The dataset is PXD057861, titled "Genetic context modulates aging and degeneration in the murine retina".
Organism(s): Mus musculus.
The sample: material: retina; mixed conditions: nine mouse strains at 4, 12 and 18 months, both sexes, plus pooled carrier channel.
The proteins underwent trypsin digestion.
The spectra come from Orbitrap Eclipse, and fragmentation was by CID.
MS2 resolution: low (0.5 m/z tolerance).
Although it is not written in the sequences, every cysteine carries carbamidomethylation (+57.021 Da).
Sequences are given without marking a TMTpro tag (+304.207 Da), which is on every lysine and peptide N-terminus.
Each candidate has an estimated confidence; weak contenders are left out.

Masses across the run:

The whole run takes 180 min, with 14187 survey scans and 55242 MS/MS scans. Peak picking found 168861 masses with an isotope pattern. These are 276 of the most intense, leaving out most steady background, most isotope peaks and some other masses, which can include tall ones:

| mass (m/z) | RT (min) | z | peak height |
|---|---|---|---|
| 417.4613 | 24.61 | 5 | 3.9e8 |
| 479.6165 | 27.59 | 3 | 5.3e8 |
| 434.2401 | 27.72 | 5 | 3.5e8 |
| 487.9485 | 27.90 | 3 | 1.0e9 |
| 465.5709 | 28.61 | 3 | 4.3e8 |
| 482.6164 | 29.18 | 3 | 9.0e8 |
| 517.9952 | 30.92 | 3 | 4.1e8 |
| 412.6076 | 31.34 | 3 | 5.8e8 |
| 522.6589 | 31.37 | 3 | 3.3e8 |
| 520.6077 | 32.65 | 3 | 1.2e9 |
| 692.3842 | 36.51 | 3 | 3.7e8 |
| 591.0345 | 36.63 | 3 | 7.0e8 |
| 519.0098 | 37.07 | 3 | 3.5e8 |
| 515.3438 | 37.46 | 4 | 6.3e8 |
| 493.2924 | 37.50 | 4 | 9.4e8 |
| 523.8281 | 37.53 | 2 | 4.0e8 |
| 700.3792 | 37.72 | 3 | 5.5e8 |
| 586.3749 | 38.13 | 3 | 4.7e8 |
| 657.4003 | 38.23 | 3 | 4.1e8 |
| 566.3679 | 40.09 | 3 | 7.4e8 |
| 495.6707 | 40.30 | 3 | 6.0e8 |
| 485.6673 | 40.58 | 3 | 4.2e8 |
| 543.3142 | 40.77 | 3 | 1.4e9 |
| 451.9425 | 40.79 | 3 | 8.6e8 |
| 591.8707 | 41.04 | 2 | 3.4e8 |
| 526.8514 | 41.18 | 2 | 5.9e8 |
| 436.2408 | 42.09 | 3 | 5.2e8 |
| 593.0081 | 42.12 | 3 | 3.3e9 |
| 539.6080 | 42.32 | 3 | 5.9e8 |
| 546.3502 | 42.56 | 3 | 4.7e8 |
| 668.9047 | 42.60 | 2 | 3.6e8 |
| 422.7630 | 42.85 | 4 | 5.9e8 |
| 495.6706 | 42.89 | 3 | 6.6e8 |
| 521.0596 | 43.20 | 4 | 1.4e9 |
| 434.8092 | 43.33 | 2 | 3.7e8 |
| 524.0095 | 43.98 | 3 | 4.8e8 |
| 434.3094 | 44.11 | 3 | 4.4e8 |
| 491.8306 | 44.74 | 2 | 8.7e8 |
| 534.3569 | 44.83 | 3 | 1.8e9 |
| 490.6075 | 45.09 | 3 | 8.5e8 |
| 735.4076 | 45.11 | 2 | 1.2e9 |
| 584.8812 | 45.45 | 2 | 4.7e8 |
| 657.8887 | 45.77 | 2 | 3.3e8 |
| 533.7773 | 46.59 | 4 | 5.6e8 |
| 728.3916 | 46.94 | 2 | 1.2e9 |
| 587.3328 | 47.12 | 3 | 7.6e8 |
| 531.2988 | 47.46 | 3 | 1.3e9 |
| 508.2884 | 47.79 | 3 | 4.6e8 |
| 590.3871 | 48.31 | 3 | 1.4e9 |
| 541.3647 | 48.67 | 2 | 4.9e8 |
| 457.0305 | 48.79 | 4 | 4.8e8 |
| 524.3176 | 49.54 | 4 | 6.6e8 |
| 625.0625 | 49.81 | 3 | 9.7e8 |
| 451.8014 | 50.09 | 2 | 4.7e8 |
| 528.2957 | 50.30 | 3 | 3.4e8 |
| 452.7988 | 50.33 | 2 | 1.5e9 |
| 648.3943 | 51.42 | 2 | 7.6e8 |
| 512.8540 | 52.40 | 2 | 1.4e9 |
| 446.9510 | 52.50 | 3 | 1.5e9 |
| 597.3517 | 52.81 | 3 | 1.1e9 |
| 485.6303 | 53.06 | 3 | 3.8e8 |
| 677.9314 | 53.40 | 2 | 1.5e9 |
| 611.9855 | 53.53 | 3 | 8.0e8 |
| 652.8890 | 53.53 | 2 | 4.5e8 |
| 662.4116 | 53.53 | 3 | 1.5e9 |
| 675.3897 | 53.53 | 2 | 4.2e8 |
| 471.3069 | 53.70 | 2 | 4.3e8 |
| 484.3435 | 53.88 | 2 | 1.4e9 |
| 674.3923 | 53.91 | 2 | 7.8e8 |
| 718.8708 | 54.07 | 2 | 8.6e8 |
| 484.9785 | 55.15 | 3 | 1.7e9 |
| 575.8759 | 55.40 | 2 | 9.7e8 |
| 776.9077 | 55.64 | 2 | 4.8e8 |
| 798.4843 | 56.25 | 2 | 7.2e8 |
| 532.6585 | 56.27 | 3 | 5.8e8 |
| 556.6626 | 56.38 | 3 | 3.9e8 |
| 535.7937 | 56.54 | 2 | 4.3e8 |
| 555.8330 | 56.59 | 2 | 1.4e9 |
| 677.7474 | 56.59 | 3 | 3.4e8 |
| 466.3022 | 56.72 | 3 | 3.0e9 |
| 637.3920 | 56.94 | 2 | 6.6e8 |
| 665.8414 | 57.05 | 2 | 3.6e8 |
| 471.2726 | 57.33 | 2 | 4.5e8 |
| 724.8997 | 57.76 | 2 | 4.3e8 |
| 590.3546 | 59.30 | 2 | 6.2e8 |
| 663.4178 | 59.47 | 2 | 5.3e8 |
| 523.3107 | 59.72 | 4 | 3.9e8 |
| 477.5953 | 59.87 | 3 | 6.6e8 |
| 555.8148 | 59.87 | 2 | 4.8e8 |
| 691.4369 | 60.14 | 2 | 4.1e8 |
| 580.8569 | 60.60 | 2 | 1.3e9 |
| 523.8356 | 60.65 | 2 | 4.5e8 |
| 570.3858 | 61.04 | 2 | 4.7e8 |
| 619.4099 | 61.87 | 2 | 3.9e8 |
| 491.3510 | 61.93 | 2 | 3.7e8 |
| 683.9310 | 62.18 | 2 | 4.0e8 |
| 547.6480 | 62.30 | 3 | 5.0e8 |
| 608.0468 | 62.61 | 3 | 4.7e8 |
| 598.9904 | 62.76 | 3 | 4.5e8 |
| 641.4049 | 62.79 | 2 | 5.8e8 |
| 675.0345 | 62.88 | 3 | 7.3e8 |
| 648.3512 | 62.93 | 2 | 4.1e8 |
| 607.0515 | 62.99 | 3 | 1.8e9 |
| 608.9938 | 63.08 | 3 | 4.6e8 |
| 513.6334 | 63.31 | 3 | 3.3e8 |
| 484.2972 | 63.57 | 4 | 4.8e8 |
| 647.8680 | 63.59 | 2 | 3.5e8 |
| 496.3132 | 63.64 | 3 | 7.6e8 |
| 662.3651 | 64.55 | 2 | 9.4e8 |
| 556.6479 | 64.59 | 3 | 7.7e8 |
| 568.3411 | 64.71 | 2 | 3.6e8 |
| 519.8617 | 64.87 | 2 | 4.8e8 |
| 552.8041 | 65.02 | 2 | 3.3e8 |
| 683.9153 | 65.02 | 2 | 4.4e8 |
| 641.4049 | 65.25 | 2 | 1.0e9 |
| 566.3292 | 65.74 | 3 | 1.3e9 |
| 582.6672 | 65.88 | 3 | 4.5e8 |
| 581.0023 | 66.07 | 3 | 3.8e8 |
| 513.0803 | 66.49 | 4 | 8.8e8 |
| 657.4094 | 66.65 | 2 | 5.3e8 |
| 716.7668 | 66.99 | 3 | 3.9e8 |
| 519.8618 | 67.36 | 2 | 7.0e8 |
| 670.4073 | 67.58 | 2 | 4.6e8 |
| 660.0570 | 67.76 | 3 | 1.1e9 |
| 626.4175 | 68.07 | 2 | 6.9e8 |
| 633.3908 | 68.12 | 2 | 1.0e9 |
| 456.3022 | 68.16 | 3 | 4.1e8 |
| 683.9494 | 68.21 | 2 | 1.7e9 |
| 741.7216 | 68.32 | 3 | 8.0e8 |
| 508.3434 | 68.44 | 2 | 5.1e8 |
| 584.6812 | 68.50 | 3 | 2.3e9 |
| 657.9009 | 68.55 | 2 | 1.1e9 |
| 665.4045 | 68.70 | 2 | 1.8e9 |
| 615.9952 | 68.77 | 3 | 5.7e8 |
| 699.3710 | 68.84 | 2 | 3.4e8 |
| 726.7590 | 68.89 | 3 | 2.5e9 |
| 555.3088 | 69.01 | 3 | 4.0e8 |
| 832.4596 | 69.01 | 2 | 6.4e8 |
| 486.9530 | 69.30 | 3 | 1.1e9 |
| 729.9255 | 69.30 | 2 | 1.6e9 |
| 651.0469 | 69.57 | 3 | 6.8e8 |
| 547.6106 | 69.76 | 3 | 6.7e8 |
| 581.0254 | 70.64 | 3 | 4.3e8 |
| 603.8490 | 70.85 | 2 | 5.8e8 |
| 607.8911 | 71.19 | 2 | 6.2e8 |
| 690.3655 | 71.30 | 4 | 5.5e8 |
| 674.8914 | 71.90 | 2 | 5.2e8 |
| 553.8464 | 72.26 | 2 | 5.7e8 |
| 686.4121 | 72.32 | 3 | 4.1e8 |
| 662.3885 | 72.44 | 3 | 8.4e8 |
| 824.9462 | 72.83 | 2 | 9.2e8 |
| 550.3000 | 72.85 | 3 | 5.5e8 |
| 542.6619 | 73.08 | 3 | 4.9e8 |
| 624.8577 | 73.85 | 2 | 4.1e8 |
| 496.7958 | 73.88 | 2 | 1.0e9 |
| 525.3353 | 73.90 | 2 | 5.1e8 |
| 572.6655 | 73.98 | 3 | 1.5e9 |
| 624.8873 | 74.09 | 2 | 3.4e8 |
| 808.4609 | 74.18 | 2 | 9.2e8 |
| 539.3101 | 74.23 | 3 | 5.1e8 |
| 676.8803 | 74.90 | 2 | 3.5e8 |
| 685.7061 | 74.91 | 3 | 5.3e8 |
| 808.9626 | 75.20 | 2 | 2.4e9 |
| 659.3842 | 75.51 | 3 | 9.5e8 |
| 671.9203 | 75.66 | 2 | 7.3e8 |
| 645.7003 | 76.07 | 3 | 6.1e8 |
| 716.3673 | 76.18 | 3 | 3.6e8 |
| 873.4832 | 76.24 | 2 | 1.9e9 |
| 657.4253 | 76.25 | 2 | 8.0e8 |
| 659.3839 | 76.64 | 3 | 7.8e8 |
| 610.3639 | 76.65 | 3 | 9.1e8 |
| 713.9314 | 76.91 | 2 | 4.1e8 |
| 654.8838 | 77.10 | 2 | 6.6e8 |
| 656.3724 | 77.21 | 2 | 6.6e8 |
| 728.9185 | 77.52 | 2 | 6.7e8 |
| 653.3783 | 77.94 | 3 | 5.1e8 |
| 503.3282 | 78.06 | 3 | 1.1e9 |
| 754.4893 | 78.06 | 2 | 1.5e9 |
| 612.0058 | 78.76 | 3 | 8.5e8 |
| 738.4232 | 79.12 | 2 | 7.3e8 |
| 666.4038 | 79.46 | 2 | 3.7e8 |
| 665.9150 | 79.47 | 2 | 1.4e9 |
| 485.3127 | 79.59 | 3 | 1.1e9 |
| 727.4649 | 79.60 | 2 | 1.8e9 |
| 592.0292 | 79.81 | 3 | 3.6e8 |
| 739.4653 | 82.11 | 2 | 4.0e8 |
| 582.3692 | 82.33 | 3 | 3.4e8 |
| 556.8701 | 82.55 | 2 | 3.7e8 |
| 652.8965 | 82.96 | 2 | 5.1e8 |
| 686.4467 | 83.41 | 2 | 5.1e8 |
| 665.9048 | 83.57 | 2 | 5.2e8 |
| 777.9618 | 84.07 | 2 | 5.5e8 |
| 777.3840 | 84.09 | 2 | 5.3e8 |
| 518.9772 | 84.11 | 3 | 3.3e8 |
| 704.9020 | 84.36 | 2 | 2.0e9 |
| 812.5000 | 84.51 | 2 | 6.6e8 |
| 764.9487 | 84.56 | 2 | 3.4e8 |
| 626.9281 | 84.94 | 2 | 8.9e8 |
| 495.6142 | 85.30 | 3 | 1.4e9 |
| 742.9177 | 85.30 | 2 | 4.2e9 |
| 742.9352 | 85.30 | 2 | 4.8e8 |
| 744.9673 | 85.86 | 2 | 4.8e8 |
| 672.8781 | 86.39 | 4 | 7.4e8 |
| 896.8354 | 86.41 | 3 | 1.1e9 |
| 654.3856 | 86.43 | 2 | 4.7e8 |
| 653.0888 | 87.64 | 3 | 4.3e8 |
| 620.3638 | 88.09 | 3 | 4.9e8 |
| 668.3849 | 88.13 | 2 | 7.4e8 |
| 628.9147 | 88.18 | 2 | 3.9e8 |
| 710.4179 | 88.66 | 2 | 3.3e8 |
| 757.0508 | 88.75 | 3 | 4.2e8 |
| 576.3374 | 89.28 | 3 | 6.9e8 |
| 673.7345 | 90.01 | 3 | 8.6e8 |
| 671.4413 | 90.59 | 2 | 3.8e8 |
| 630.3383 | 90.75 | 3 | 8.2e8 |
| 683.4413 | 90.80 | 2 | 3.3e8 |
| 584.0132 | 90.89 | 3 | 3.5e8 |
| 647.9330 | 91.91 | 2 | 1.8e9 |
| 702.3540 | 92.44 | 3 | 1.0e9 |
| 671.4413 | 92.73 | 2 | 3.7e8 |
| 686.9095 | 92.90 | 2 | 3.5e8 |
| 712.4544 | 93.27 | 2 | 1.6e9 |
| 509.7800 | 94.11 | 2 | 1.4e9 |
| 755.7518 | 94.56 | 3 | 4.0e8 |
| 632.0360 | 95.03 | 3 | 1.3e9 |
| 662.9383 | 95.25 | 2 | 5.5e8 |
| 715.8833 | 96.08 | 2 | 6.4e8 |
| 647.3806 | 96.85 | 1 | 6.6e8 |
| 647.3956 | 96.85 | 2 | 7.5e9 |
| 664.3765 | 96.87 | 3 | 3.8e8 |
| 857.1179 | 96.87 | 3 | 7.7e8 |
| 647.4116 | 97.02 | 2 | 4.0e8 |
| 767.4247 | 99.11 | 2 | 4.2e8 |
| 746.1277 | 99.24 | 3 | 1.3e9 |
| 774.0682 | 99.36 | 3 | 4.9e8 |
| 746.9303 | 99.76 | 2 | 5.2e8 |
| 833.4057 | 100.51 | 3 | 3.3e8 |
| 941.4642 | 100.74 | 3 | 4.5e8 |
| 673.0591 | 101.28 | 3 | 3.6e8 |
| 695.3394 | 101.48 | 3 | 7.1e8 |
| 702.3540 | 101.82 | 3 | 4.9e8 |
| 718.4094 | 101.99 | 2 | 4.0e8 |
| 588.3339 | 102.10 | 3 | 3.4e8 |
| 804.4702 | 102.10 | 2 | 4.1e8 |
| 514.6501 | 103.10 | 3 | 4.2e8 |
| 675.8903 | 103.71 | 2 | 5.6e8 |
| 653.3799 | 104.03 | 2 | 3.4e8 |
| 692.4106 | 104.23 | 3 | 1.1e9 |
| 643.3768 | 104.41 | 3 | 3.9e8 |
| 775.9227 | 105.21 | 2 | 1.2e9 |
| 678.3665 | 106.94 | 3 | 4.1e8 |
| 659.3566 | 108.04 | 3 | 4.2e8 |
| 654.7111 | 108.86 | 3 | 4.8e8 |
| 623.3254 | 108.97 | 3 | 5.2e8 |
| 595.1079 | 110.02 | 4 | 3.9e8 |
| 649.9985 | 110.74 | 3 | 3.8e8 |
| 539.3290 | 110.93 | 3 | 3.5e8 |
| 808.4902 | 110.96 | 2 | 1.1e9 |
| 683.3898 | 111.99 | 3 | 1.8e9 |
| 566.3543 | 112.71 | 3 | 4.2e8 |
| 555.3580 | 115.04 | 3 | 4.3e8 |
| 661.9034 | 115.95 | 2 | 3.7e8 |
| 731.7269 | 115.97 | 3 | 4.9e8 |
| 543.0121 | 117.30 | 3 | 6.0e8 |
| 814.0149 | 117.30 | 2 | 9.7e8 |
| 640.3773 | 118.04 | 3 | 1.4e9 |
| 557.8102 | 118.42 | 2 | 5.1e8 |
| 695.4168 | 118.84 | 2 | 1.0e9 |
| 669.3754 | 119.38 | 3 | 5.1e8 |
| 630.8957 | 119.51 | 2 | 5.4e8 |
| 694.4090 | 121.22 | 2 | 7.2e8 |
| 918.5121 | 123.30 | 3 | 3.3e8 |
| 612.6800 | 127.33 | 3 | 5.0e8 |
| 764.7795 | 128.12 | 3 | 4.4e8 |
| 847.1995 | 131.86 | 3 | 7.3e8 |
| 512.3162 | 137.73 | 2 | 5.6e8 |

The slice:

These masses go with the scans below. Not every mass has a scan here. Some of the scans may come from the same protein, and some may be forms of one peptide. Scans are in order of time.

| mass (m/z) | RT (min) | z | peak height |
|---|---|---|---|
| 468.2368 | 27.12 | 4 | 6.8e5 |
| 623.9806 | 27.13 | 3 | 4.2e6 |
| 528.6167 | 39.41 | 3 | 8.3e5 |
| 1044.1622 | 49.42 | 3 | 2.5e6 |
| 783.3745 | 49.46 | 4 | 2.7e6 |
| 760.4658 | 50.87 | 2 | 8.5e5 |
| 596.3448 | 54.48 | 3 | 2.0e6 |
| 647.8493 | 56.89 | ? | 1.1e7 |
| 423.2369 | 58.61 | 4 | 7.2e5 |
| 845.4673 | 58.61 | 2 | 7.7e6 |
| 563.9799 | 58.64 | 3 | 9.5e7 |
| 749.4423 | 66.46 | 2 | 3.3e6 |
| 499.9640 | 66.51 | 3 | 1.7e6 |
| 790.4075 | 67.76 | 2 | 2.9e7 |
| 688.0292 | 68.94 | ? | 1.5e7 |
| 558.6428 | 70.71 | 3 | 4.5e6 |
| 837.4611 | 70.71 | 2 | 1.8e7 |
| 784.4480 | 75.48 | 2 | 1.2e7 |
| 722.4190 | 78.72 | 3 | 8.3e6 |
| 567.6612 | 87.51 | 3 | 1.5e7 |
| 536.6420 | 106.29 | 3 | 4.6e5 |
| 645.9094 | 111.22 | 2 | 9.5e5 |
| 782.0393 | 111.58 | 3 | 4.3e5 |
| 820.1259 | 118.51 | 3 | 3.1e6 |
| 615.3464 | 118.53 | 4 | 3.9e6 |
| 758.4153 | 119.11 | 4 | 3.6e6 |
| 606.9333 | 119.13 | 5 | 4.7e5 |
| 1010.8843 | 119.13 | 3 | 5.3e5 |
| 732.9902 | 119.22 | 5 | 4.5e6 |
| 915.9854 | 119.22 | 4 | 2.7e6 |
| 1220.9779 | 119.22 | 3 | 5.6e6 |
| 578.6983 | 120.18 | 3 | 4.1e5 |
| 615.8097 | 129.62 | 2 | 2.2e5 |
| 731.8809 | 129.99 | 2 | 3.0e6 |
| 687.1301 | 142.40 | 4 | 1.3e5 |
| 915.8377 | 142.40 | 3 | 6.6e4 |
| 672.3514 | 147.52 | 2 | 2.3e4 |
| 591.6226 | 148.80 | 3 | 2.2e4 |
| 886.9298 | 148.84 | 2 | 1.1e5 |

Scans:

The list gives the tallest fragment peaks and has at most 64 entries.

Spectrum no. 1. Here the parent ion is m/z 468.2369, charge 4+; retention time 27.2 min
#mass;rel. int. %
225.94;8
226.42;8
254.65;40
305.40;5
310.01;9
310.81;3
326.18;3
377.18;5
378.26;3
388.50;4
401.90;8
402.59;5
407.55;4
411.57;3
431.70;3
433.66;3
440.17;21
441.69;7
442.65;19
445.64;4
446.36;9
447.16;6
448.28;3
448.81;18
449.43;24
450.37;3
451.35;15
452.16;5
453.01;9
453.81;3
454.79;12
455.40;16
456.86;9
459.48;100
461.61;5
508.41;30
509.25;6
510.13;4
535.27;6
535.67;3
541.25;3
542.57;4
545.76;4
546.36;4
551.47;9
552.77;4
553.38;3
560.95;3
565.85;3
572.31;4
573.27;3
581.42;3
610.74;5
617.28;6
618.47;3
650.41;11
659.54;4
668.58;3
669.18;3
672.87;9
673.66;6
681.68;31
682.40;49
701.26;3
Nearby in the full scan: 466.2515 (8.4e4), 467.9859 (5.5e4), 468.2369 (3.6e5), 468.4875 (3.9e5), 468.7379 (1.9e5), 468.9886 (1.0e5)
Marked peaks: 254.65 is y2++; 440.17 is b5++ or y9-H2O+++; 451.35 is y1; 452.16 is y1 isotope; 508.41 is y2; 509.25 is y2 isotope; 535.27 is b2; 551.47 is y7-H2O++; 650.41 is b3; 672.87 is b9-H2O++; 681.68 is b9++
Candidate sequences: {"TEDTQHCGEGK": "90%"}
Protein: Sodium-coupled neutral amino acid transporter 3 (Slc38a3, Q9DCP2)

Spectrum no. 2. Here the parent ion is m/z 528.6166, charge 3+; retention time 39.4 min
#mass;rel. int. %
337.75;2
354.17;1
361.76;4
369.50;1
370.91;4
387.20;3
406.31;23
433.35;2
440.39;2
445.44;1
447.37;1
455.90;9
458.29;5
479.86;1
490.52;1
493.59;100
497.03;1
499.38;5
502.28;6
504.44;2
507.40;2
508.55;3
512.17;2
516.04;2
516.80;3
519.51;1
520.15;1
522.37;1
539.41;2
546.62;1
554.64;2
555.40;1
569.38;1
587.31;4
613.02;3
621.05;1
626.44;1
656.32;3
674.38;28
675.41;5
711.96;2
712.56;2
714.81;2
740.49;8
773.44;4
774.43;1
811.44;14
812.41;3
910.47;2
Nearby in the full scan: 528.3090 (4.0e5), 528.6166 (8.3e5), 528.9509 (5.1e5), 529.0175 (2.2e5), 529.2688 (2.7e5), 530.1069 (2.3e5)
Marked peaks: 406.31 is y8++; 455.90 is y9++ or b6++; 502.28 is b2-H2O; 674.38 is y7 or b4; 773.44 is b5; 774.43 is b5 isotope; 811.44 is y8; 812.41 is y8 isotope
Candidate sequences: {"SQGPVHITAGSEP": "98%"}
Protein: Chromodomain-helicase-DNA-binding protein 2 (Chd2, E9PZM4)

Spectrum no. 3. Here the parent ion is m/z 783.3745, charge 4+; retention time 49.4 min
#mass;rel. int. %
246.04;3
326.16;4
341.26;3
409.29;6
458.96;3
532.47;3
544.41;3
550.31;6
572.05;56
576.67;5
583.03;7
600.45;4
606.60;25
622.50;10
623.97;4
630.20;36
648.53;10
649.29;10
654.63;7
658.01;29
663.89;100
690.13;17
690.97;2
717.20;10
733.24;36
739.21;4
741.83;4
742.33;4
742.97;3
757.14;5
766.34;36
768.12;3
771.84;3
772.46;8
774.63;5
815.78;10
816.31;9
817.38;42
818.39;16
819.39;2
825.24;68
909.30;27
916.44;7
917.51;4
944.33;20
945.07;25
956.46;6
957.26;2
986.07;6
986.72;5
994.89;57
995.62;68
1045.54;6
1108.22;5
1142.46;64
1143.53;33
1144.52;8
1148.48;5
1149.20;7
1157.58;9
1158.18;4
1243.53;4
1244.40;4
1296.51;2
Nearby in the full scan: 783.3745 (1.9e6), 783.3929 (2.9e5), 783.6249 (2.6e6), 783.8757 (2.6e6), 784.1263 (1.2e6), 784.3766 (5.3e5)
Marked peaks: 409.29 is y7++; 532.47 is b7++; 572.05 is y10++; 583.03 is b8++; 622.50 is y11++; 658.01 is y12++; 717.20 is b11++; 741.83 is y14++; 815.78 is b13-H2O++; 817.38 is y7; 818.39 is y7 isotope; 825.24 is b13++; 909.30 is b15++; 944.33 is b16++; 994.89 is b17++; 1108.22 is b19++; 1142.46 is y10; 1143.53 is y10 isotope; 1157.58 is b20++; 1243.53 is y11; 1244.40 is y11 isotope
Candidate sequences: {"DSSSRPETGPNESPAATPEVPTEEDAR": "90%"}
Protein: Retinol-binding protein 3 (Rbp3, P49194)

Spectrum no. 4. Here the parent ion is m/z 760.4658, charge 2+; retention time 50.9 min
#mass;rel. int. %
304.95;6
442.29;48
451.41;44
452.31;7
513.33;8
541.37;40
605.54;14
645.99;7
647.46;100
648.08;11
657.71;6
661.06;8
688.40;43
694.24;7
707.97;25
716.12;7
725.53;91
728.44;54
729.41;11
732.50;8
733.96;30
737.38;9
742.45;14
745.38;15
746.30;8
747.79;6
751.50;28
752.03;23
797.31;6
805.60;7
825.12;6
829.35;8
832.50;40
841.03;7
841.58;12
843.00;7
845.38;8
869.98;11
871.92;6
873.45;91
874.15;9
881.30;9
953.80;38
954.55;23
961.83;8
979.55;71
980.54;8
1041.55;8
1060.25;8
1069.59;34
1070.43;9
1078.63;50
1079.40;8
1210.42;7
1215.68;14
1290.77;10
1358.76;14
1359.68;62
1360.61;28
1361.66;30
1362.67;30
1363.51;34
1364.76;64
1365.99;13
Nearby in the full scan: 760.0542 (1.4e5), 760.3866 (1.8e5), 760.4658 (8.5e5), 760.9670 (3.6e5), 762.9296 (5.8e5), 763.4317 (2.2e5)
Marked peaks: 442.29 is b1; 451.41 is y1; 452.31 is y1 isotope; 513.33 is a2; 541.37 is b2; 647.46 is y3; 688.40 is b3; 745.38 is b4; 746.30 is b4 isotope; 751.50 is prec-H2O++; 832.50 is y5; 873.45 is b5; 979.55 is y6; 980.54 is y6 isotope; 1041.55 is a7; 1069.59 is b7; 1070.43 is b7 isotope; 1078.63 is y7
Candidate sequences: {"HVFGQPVK": "99%"}
Protein: Coronin-1B (Coro1b, Q9WUM3)

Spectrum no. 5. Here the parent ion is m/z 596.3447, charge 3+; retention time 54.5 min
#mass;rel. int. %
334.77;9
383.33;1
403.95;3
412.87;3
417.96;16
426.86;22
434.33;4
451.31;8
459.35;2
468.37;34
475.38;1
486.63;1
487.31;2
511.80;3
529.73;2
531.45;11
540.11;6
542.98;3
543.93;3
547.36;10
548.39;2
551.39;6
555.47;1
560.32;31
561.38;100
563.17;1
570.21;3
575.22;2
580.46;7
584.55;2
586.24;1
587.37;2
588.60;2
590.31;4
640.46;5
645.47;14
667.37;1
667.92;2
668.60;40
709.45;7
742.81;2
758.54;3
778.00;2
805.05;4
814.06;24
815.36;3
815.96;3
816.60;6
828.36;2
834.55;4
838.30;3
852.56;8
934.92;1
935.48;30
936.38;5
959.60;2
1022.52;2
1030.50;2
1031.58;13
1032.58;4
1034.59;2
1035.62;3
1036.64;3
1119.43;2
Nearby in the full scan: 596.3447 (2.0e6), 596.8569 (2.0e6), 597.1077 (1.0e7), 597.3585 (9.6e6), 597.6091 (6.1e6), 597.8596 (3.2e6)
Marked peaks: 334.77 is b3++; 417.96 is b5-H2O++; 426.86 is b5++; 434.33 is y1-NH3; 451.31 is y1; 468.37 is y5++; 511.80 is y6++; 531.45 is b2; 560.32 is y7++; 580.46 is y2; 640.46 is a3; 668.60 is b3 or b9++; 709.45 is y3; 834.55 is b5-H2O; 852.56 is b5; 935.48 is y5; 936.38 is y5 isotope; 1022.52 is y6
Candidate sequences: {"LLHPSPEEEK": "99%"}
Protein: Small ribosomal subunit protein eS27 (Rps27, Q6ZWU9)

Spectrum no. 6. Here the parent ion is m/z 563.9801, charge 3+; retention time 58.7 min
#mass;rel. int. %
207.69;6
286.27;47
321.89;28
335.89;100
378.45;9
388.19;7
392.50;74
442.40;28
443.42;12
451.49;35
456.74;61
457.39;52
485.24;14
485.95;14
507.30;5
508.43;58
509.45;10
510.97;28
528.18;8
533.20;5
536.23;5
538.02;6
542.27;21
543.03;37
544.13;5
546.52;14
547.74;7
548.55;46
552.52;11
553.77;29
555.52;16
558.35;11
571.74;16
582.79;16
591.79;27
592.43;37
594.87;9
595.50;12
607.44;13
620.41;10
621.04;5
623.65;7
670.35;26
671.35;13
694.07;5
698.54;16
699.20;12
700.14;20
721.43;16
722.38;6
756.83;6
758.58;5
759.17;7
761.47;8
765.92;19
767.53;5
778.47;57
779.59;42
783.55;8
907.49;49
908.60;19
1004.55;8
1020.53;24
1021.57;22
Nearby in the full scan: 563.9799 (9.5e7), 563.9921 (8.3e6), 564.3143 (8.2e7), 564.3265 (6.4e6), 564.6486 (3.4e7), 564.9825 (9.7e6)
Marked peaks: 286.27 is b2++; 335.89 is b3++; 392.50 is b4++; 442.40 is b1; 443.42 is b1 isotope; 451.49 is y3; 456.74 is b5++; 485.24 is b6++; 508.43 is y4; 509.45 is y4 isotope; 510.97 is y9++; 542.27 is b7++; 558.35 is prec-H2O+++; 591.79 is b8++; 607.44 is y5; 620.41 is b9++; 670.35 is b3; 671.35 is b3 isotope; 721.43 is y6; 722.38 is y6 isotope; 758.58 is b11++; 761.47 is y7-NH3; 778.47 is y7; 783.55 is b4; 907.49 is y8; 908.60 is y8 isotope; 1020.53 is y9
Candidate sequences: {"HEVLEGNVGYLR": "99%"}
Protein: Retinol-binding protein 3 (Rbp3, P49194)

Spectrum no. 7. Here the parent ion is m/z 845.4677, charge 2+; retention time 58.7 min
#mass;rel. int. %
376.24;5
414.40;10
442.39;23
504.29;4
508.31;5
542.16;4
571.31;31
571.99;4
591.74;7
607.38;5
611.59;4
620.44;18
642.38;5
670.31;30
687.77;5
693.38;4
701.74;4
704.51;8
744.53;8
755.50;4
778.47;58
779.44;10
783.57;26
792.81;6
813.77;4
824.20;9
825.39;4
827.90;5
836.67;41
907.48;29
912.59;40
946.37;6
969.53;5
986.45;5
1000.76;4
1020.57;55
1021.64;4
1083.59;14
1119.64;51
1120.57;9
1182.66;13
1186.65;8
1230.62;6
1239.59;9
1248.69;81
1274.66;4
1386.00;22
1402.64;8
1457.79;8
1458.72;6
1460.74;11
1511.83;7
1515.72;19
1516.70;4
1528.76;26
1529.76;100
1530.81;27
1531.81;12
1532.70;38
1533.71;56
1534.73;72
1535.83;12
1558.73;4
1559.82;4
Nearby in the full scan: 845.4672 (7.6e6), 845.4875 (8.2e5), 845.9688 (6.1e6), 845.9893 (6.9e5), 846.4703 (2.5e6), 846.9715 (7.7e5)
Same neutral mass as scan 6, at another charge and at about the same time. Shared peaks include scan 6's b3, b4, b9++, y4, y5, y7, y8 and y9.
Marked peaks: 414.40 is a1; 442.39 is b1; 508.31 is y4; 571.31 is b2; 607.38 is y5; 620.44 is b9++; 642.38 is a3; 670.31 is b3; 755.50 is a4; 778.47 is y7; 779.44 is y7 isotope; 783.57 is b4; 836.67 is prec-H2O++; 907.48 is y8; 912.59 is b5; 969.53 is b6; 1020.57 is y9; 1021.64 is y9 isotope; 1083.59 is b7; 1119.64 is y10; 1120.57 is y10 isotope; 1182.66 is b8; 1230.62 is y11-H2O; 1239.59 is b9; 1248.69 is y11; 1402.64 is b10; 1515.72 is b11; 1516.70 is b11 isotope
Candidate sequences: {"HEVLEGNVGYLR": "99%"}
Protein: Retinol-binding protein 3 (Rbp3, P49194)

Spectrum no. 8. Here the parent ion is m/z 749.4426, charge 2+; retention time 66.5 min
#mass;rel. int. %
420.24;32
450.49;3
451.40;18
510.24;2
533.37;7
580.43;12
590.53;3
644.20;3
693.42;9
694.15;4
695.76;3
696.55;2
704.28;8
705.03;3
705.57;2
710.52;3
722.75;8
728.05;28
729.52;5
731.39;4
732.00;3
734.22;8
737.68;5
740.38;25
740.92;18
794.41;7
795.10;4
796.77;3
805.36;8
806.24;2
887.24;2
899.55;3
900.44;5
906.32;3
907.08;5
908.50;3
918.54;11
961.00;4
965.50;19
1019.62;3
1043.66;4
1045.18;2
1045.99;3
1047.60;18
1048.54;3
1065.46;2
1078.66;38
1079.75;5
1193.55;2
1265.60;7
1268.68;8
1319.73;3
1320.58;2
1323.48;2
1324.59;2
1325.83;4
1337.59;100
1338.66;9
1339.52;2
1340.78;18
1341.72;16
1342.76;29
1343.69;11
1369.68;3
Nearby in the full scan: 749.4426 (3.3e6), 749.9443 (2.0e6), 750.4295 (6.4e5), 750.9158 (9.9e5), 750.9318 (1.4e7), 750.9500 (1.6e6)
Marked peaks: 420.24 is b1; 451.40 is y1; 533.37 is b2; 580.43 is y2; 590.53 is b3; 693.42 is y3; 704.28 is b4; 740.38 is prec-H2O++; 794.41 is y4; 805.36 is b5; 806.24 is b5 isotope; 900.44 is b6-H2O; 908.50 is y5; 918.54 is b6; 965.50 is y6; 1019.62 is a7; 1047.60 is b7; 1048.54 is b7 isotope; 1078.66 is y7; 1079.75 is y7 isotope
Candidate sequences: {"DLGNTLEK": "99%"}
Protein: a variant or close relative of Core histone macro-H2A.1 (Macroh2a1, Q9QZQ8)

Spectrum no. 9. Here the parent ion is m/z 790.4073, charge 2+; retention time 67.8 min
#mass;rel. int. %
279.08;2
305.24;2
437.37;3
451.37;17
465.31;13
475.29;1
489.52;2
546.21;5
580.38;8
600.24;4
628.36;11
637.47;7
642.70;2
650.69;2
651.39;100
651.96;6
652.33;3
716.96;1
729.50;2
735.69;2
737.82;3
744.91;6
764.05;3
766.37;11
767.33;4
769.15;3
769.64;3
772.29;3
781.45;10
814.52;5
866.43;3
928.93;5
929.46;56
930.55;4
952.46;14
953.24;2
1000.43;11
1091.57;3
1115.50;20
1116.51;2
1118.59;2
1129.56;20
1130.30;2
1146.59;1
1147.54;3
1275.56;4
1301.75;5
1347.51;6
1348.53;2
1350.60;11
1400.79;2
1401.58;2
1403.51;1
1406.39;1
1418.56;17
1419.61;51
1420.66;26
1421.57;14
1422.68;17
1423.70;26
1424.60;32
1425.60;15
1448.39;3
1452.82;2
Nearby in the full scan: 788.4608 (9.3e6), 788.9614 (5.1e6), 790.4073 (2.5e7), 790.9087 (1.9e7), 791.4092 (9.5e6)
Marked peaks: 437.37 is a1; 451.37 is y1; 465.31 is b1; 580.38 is y2; 600.24 is a2; 628.36 is b2; 651.39 is y3; 766.37 is y4; 767.33 is y4 isotope; 781.45 is prec-H2O++; 814.52 is b3; 929.46 is b4; 930.55 is b4 isotope; 952.46 is y5; 1000.43 is b5; 1115.50 is y6; 1116.51 is y6 isotope; 1129.56 is b6
Candidate sequences: {"CYWDAEK": "99%"}
Protein: Aspartate aminotransferase, cytoplasmic (Got1, P05201)

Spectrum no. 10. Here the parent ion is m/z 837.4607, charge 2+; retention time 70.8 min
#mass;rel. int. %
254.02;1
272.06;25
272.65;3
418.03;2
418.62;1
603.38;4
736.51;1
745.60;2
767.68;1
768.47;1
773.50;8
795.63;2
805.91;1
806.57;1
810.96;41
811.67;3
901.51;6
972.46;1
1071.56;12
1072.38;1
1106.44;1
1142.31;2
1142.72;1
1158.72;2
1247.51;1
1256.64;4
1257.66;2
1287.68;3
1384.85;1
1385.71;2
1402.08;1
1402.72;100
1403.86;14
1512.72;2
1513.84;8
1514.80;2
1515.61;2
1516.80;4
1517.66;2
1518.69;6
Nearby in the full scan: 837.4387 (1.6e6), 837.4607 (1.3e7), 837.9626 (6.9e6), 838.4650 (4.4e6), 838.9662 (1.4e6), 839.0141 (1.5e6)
Marked peaks: 272.06 is y2; 745.60 is a5; 1071.56 is y10 or b8; 1158.72 is b9; 1256.64 is y12; 1257.66 is y12 isotope; 1287.68 is b10; 1385.71 is b11-NH3; 1402.72 is b11; 1403.86 is b11 isotope
Candidate sequences: {"LNAGLQAVSEDPR": "99%"}
Protein: Retinol-binding protein 3 (Rbp3, P49194)

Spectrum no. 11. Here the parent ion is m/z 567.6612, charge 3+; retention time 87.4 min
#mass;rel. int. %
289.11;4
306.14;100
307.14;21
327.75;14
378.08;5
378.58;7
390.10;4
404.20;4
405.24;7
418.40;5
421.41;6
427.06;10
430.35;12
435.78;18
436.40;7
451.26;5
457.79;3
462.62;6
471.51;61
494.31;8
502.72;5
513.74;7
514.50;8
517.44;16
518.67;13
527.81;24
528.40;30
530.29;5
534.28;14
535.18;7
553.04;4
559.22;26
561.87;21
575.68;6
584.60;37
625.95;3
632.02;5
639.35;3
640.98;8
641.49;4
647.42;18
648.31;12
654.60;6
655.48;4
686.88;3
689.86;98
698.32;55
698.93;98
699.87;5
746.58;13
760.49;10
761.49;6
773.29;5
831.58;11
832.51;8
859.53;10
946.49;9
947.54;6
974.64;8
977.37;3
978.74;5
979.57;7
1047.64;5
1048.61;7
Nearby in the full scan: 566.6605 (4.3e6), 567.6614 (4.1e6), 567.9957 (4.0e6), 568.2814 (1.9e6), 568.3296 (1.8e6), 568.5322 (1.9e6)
Marked peaks: 306.14 is y2; 327.75 is b3++; 404.20 is y3-NH3; 418.40 is b1; 435.78 is b5++; 471.51 is b6++; 517.44 is b2; 527.81 is b7++; 534.28 is y4; 561.87 is prec-H2O+++; 584.60 is b8++; 640.98 is b9++; 647.42 is y5; 654.60 is b3; 698.32 is b10++; 760.49 is y6; 761.49 is y6 isotope; 831.58 is y7; 946.49 is y8; 947.54 is y8 isotope; 1047.64 is y9
Candidate sequences: {"IVHTDALIIDMR": "99%"}
Protein: Retinol-binding protein 3 (Rbp3, P49194)

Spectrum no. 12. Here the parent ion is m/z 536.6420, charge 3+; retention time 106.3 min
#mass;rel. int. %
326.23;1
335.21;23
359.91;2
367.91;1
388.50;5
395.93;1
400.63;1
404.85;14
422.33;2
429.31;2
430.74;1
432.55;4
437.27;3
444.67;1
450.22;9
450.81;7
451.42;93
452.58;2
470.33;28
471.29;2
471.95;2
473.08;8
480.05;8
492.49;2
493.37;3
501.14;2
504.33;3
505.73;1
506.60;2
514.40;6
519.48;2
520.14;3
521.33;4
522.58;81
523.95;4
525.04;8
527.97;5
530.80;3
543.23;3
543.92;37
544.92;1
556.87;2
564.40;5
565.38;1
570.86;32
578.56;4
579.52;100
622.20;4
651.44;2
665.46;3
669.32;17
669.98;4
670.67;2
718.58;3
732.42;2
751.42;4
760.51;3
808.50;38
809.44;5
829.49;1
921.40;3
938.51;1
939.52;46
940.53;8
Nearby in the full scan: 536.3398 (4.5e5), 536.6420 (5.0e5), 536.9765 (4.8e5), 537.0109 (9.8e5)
Marked peaks: 335.21 is y3++; 404.85 is b5++; 451.42 is y1; 452.58 is y1 isotope; 470.33 is b6++; 522.58 is y2; 543.92 is b7++; 579.52 is b8++; 669.32 is y3; 751.42 is b4; 808.50 is b5; 809.44 is b5 isotope; 939.52 is b6; 940.53 is b6 isotope
Candidate sequences: {"IGFEGMFAK": "99%"}
Protein: E3 SUMO-protein ligase RanBP2 (Ranbp2, Q9ERU9)

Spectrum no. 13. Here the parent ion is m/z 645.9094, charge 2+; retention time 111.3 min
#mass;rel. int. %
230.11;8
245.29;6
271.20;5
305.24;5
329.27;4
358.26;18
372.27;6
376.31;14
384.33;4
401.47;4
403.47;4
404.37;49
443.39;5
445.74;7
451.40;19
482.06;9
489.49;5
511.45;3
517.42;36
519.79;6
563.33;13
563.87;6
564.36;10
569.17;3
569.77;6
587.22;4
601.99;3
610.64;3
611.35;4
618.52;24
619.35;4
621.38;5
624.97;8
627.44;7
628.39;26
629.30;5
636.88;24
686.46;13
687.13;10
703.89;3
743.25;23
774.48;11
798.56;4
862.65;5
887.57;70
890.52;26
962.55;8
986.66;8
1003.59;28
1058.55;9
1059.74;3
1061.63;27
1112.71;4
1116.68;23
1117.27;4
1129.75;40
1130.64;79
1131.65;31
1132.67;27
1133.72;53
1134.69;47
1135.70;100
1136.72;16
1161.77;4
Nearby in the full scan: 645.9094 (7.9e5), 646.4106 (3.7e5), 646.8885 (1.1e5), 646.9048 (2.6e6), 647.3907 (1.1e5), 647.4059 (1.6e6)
Marked peaks: 271.20 is y2-NH3; 376.31 is a1; 384.33 is y3-NH3; 404.37 is b1; 489.49 is a2; 517.42 is b2; 618.52 is a3; 627.44 is y5-H2O; 628.39 is b3-H2O or y5-NH3; 636.88 is prec-H2O++; 774.48 is y6; 887.57 is y7; 890.52 is b5; 1003.59 is b6; 1116.68 is b7
Candidate sequences: {"VLEPFLLR": "99%"}
Protein: Chromodomain-helicase-DNA-binding protein 2 (Chd2, E9PZM4)

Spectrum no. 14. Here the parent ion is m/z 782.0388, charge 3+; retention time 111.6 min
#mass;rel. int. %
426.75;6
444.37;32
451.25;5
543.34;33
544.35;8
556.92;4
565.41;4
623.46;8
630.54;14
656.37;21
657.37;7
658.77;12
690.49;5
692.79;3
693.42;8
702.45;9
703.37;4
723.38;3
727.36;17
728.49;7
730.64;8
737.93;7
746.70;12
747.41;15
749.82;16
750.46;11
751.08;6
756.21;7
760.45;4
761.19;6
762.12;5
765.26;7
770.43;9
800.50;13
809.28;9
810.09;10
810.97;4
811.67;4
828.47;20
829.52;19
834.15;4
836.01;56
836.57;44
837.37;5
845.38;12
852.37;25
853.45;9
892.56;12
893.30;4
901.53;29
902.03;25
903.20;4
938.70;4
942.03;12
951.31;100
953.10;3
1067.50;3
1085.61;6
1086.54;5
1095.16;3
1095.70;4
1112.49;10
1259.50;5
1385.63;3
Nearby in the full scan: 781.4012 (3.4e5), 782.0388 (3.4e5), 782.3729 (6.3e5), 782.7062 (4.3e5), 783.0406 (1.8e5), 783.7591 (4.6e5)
Marked peaks: 444.37 is y3; 543.34 is y4 or y10++; 630.54 is b8++; 656.37 is y5; 657.37 is y5 isotope; 658.77 is b9++; 693.42 is b10-H2O++; 702.45 is b10++; 723.38 is b4; 727.36 is y6; 728.49 is y6 isotope; 746.70 is y13++; 749.82 is b11-H2O++; 800.50 is b12-H2O++; 809.28 is b12++; 811.67 is y14++; 828.47 is y7; 836.01 is b13-H2O++; 845.38 is b13++; 852.37 is b5; 853.45 is b5 isotope; 892.56 is b14-H2O++; 901.53 is b14++; 942.03 is b15-H2O++; 951.31 is b15++; 1085.61 is y10; 1095.16 is b17++; 1112.49 is b7; 1259.50 is b8; 1385.63 is b10-H2O
Candidate sequences: {"GCSNEPYFGSLTALVCQH": "99%"}
Protein: Tensin-3 (Tns3, Q5SSZ5)

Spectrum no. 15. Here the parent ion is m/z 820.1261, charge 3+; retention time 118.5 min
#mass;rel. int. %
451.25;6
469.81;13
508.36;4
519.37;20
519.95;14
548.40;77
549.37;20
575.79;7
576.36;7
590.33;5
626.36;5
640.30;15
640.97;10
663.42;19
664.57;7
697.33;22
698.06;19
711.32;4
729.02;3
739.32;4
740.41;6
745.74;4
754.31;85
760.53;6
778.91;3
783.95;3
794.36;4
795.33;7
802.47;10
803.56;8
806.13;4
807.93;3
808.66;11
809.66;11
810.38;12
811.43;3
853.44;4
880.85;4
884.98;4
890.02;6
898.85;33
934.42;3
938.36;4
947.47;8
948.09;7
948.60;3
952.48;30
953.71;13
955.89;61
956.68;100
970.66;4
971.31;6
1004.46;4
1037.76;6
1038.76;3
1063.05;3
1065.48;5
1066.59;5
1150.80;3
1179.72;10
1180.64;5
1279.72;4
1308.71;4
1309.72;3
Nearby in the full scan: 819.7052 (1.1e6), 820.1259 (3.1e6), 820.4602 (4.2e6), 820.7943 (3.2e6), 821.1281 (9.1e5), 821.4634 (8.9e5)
Marked peaks: 451.25 is y1; 469.81 is b6++; 519.37 is b7++; 548.40 is y2; 549.37 is y2 isotope; 590.33 is y7++; 626.36 is b3; 640.30 is b9++; 663.42 is y3; 664.57 is y3 isotope; 697.33 is b10++; 754.31 is b11++; 898.85 is b13++; 947.47 is b14-NH3++ or b14-H2O++; 952.48 is y5; 955.89 is b14++; 1037.76 is b7; 1038.76 is b7 isotope; 1065.48 is y6; 1150.80 is b8; 1179.72 is y7; 1180.64 is y7 isotope; 1279.72 is b9; 1308.71 is y8; 1309.72 is y8 isotope
Candidate sequences: {"AHLLAQVIENLECDPK": "99%"}
Protein: m7GpppX diphosphatase (Dcps, Q9DAR7)

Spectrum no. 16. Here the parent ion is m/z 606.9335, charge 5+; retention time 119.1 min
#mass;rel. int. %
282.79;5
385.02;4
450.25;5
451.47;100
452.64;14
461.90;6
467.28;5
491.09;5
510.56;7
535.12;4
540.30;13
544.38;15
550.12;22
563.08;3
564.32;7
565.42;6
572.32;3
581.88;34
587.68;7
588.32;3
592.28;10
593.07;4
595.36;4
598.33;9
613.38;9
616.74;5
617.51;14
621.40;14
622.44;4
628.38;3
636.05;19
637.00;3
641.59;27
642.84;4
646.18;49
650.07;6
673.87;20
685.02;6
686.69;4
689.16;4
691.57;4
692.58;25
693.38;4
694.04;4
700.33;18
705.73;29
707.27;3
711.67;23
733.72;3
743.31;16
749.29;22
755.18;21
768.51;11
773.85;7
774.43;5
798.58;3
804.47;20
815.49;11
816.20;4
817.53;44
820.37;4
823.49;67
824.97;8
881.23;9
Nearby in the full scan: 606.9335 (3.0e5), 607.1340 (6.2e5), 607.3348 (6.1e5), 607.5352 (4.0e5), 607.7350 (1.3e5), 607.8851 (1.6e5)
Marked peaks: 451.47 is y1; 452.64 is y1 isotope; 564.32 is y2; 621.40 is y3; 622.44 is y3 isotope; 636.05 is y9++; 692.58 is y10++; 700.33 is b10++; 743.31 is y11++; 768.51 is y4; 815.49 is b12-H2O++; 881.23 is b13++
Candidate sequences: {"LQPHEFQGGTFTISNLGMFGIK": "99%"}
Protein: Dihydrolipoyllysine-residue acetyltransferase component of pyruvate dehydrogenase complex, mitochondrial (Dlat, Q8BMF4)

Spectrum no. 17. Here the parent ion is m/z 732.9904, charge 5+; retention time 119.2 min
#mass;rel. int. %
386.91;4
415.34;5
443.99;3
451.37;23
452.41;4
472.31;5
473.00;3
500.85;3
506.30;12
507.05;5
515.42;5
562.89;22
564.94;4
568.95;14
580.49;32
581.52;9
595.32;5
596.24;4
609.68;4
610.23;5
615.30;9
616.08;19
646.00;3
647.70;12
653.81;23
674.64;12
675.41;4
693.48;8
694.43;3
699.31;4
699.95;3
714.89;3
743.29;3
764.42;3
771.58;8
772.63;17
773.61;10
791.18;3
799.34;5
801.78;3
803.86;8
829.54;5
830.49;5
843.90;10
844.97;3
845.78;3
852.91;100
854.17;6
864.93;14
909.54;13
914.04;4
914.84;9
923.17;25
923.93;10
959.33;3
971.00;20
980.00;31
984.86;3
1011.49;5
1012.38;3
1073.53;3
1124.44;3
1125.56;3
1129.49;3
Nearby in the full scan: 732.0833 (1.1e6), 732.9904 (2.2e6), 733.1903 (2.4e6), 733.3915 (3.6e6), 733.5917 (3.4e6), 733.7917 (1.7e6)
Marked peaks: 451.37 is y1; 452.41 is y1 isotope; 580.49 is y2; 581.52 is y2 isotope; 674.64 is y10++; 693.48 is y3; 694.43 is y3 isotope; 764.42 is y4; 772.63 is b5; 773.61 is b5 isotope; 829.54 is b6; 852.91 is y13++; 923.17 is b17++; 980.00 is b18++
Candidate sequences: {"SLGPLGGGGQTWEGSGVLPCVGTPAEQALEK": "90%"}
Protein: Retinol-binding protein 3 (Rbp3, P49194)

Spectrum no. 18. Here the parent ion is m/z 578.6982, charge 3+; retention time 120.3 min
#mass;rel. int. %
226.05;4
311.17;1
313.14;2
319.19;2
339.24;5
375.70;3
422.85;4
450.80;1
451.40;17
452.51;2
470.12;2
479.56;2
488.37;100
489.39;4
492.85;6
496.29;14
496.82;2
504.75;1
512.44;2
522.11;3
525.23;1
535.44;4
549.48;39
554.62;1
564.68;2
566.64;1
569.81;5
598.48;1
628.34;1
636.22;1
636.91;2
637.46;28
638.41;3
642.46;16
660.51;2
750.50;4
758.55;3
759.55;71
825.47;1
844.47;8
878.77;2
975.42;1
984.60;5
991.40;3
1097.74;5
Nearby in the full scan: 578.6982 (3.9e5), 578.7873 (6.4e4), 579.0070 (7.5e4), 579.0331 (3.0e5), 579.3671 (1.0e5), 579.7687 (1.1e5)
Marked peaks: 319.19 is y2++; 375.70 is y3++; 451.40 is y1; 452.51 is y1 isotope; 488.37 is y5++; 492.85 is b6++; 549.48 is b7++; 637.46 is y2; 638.41 is y2 isotope; 642.46 is b8++ or b3-H2O; 660.51 is b3; 750.50 is y3; 759.55 is b4; 984.60 is b6; 1097.74 is b7
Candidate sequences: {"LELVPQIWK": "99%"}
Protein: Small ribosomal subunit protein mS39 (Ptcd3, Q14C51)

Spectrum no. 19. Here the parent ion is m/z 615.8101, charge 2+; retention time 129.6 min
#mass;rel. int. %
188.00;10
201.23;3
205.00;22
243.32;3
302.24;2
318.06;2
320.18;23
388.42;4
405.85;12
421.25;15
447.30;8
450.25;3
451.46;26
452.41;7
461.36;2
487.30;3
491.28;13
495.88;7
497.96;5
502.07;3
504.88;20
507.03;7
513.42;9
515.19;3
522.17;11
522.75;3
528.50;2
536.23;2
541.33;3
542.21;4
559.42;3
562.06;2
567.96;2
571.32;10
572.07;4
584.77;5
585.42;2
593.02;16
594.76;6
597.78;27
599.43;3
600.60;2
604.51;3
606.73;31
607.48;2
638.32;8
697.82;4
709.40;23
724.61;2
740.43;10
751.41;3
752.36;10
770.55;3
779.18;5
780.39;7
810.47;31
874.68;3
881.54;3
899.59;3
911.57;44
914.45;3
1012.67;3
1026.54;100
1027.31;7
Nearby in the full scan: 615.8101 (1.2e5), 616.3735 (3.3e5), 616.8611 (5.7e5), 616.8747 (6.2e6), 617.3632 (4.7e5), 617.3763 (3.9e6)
Marked peaks: 205.00 is y1; 320.18 is y2; 421.25 is y3; 491.28 is b1; 522.17 is y4; 593.02 is y5; 606.73 is prec-H2O++; 638.32 is b2; 709.40 is b3; 740.43 is y6; 810.47 is b4; 911.57 is b5; 1026.54 is b6
Candidate sequences: {"WFATTDW": "99%"}
Protein: cAMP-dependent protein kinase catalytic subunit alpha (Prkaca, P05132) (or a close relative)

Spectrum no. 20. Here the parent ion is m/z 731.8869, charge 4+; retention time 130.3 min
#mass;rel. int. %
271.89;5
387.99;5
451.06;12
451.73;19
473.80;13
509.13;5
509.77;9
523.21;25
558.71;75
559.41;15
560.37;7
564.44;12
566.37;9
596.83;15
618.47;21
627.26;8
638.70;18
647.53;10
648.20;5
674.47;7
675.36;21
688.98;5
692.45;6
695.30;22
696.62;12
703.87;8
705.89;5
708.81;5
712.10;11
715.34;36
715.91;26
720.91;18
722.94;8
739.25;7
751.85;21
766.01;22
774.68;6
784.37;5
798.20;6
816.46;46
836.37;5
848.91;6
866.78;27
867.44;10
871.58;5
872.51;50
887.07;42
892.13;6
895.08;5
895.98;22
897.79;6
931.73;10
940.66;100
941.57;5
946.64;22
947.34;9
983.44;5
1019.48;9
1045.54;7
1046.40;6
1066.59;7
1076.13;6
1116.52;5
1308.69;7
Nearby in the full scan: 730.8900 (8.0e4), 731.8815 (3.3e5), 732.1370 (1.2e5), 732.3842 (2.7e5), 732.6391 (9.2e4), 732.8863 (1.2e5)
Marked peaks: 473.80 is b6++; 509.77 is y9-H3PO4++; 558.71 is y9++; 596.83 is b8++; 647.53 is a3 or b9++; 675.36 is b3; 715.34 is y12++; 766.01 is y13++; 816.46 is y14++; 866.78 is y15++; 895.98 is b14-H2O++; 940.66 is y16++; 946.64 is b6; 1019.48 is y8; 1045.54 is b7; 1046.40 is b7 isotope; 1076.13 is y19++; 1116.52 is y9
Candidate sequences: {"LAWVGDVFTTTPTDPRPLTS[+79.9663]PLR": "85%", "something unlisted": "15%"}
Protein: Protein PRRC2A (Prrc2a, Q7TSC1)

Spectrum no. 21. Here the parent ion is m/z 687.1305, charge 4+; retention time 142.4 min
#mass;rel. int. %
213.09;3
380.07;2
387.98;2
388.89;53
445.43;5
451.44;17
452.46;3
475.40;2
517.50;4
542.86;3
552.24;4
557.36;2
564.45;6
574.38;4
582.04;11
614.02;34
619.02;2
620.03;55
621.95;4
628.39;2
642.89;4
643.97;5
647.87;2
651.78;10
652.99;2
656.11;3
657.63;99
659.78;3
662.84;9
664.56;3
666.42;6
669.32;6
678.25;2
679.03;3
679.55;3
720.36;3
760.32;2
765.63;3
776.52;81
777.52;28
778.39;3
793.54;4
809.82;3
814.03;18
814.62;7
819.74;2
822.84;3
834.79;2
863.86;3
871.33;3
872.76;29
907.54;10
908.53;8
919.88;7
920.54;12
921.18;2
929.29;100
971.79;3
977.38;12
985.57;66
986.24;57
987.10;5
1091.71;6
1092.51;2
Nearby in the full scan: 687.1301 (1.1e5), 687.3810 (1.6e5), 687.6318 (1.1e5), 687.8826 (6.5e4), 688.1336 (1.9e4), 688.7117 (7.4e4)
Marked peaks: 388.89 is y4++; 451.44 is y1; 452.46 is y1 isotope; 517.50 is b2; 564.45 is y2; 664.56 is b3; 679.55 is y3; 776.52 is y4; 777.52 is y4 isotope; 793.54 is b4; 814.03 is y12++ or b12-H2O++; 872.76 is b13++; 907.54 is b5; 929.29 is b14++; 977.38 is y15++; 985.57 is b15++
Candidate sequences: {"IVFENPDPSDGFVLIPDLK, carrying a sodium ion in place of a proton (+21.982 Da) at an undetermined site": "90%"}
Protein: m7GpppX diphosphatase (Dcps, Q9DAR7)

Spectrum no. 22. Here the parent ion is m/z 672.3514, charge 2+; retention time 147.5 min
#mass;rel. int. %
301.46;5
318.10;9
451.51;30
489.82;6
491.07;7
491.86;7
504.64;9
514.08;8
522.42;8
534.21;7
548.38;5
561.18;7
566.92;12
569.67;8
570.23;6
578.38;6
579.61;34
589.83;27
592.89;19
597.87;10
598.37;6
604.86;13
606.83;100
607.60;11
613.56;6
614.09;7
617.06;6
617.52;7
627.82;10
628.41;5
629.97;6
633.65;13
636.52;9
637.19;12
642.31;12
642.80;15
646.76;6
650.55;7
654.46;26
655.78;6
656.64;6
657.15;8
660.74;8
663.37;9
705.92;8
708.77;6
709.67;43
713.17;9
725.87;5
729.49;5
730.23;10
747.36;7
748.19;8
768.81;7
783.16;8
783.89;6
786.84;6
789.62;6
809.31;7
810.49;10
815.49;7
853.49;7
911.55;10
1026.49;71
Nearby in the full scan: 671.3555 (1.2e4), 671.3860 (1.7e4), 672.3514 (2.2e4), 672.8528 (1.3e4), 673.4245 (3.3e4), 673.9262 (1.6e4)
Compared with scan 19, this peptide measures about 113.08 Da heavier. Shared peaks include scan 19's b3, b4, b5 and b6. Shifted by that mass: that scan's y1 to 318.10 (y2 here), y3 to 534.21 (y4 here), y6 to 853.49 (y7 here).
Marked peaks: 318.10 is y2; 534.21 is y4; 663.37 is prec-H2O++; 709.67 is b3; 810.49 is b4; 853.49 is y7; 911.55 is b5; 1026.49 is b6
Candidate sequences: {"WFATTDWI": "98%"}
Protein: cAMP-dependent protein kinase catalytic subunit alpha (Prkaca, P05132) (or a close relative)

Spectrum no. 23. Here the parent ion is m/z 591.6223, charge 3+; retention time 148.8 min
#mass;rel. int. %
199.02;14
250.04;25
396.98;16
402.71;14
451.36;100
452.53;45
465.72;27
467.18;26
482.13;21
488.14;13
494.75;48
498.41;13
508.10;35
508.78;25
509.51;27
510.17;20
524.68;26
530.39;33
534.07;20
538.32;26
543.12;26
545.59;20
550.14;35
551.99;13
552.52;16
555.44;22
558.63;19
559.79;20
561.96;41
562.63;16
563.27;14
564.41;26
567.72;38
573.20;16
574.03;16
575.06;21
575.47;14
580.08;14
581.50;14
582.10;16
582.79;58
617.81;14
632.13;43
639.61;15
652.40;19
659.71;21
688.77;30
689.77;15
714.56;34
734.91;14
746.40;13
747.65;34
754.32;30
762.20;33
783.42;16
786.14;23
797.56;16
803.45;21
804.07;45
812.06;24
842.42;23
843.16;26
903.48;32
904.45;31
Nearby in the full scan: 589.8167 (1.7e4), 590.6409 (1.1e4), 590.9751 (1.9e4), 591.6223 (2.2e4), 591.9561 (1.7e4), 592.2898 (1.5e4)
Marked peaks: 250.04 is y2; 396.98 is y3; 494.75 is b6++; 510.17 is y4; 567.72 is b7++; 632.13 is b8++; 688.77 is b9++; 714.56 is b3; 762.20 is b10++; 783.42 is b4-H2O; 842.42 is b11++
Candidate sequences: {"YFVSEGFELFCA": "90%"}
Protein: Aspartate aminotransferase, cytoplasmic (Got1, P05201)

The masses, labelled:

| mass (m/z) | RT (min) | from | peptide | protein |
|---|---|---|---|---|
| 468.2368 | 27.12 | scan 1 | TEDTQHCGEGK | Slc38a3 |
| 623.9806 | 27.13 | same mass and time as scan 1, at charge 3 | TEDTQHCGEGK | Slc38a3 |
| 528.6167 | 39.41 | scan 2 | SQGPVHITAGSEP | Chd2 |
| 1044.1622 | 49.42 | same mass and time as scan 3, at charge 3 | DSSSRPETGPNESPAATPEVPTEEDAR | Rbp3 |
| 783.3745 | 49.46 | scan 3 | DSSSRPETGPNESPAATPEVPTEEDAR | Rbp3 |
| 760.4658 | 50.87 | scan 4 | HVFGQPVK | Coro1b |
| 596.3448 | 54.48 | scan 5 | LLHPSPEEEK | Rps27 |
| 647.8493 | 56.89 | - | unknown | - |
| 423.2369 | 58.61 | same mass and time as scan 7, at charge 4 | HEVLEGNVGYLR | Rbp3 |
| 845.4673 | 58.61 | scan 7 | HEVLEGNVGYLR | Rbp3 |
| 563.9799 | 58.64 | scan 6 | HEVLEGNVGYLR | Rbp3 |
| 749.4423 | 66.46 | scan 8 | DLGNTLEK | a variant or close relative of Macroh2a1 |
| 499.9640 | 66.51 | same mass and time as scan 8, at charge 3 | DLGNTLEK | a variant or close relative of Macroh2a1 |
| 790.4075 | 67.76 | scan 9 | CYWDAEK | Got1 |
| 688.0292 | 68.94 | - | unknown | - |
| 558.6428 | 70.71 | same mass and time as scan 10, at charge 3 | LNAGLQAVSEDPR | Rbp3 |
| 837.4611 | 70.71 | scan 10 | LNAGLQAVSEDPR | Rbp3 |
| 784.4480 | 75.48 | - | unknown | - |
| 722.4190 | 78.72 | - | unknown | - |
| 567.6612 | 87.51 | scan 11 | IVHTDALIIDMR | Rbp3 |
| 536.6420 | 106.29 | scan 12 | IGFEGMFAK | Ranbp2 |
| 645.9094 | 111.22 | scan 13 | VLEPFLLR | Chd2 |
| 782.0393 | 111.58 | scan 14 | GCSNEPYFGSLTALVCQH | Tns3 |
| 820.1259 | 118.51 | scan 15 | AHLLAQVIENLECDPK | Dcps |
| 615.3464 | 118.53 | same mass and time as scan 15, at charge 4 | AHLLAQVIENLECDPK | Dcps |
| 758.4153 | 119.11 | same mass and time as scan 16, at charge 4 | LQPHEFQGGTFTISNLGMFGIK | Dlat |
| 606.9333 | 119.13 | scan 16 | LQPHEFQGGTFTISNLGMFGIK | Dlat |
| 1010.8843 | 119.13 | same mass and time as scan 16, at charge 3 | LQPHEFQGGTFTISNLGMFGIK | Dlat |
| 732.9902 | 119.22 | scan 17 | SLGPLGGGGQTWEGSGVLPCVGTPAEQALEK | Rbp3 |
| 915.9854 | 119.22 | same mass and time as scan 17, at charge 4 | SLGPLGGGGQTWEGSGVLPCVGTPAEQALEK | Rbp3 |
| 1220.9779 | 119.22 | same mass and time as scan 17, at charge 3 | SLGPLGGGGQTWEGSGVLPCVGTPAEQALEK | Rbp3 |
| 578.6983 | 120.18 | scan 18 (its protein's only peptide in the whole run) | LELVPQIWK | Ptcd3 (rests on one peptide) |
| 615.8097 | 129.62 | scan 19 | WFATTDW | Prkaca (or a close relative) |
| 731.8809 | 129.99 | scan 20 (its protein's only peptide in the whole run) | LAWVGDVFTTTPTDPRPLTS[+79.9663]PLR | Prrc2a (rests on one peptide) |
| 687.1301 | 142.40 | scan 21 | IVFENPDPSDGFVLIPDLK plus a sodium ion in place of a proton (+21.982 Da), site not determined | Dcps |
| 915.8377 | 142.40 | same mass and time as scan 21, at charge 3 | IVFENPDPSDGFVLIPDLK plus a sodium ion in place of a proton (+21.982 Da), site not determined | Dcps |
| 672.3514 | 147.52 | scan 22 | WFATTDWI | Prkaca (or a close relative) |
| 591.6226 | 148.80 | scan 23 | YFVSEGFELFCA | Got1 |
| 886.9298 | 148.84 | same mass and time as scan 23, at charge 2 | YFVSEGFELFCA | Got1 |

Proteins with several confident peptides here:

- Scans 2 and 13: 2 peptides of Chromodomain-helicase-DNA-binding protein 2 (Chd2, E9PZM4). These scans cover residues 692-699 and 1441-1453 of its 1827 residues.
- Scans 3, 6, 7, 10, 11 and 17: 5 peptides of Retinol-binding protein 3 (Rbp3, P49194). These scans cover residues 123-134, 285-315, 372-384, 394-420 and 1069-1080 of its 1234 residues.
- Scans 9 and 23: 2 peptides of Aspartate aminotransferase, cytoplasmic (Got1, P05201). These scans cover residues 160-166 and 243-254 of its 413 residues.
- Scans 15 and 21: 2 peptides of m7GpppX diphosphatase (Dcps, Q9DAR7). These scans cover residues 188-206 and 294-309 of its 338 residues.
- Scans 19 and 22: 2 peptides of cAMP-dependent protein kinase catalytic subunit alpha (Prkaca, P05132). These scans cover residues 297-304 of its 351 residues. Each could also come from a close relative.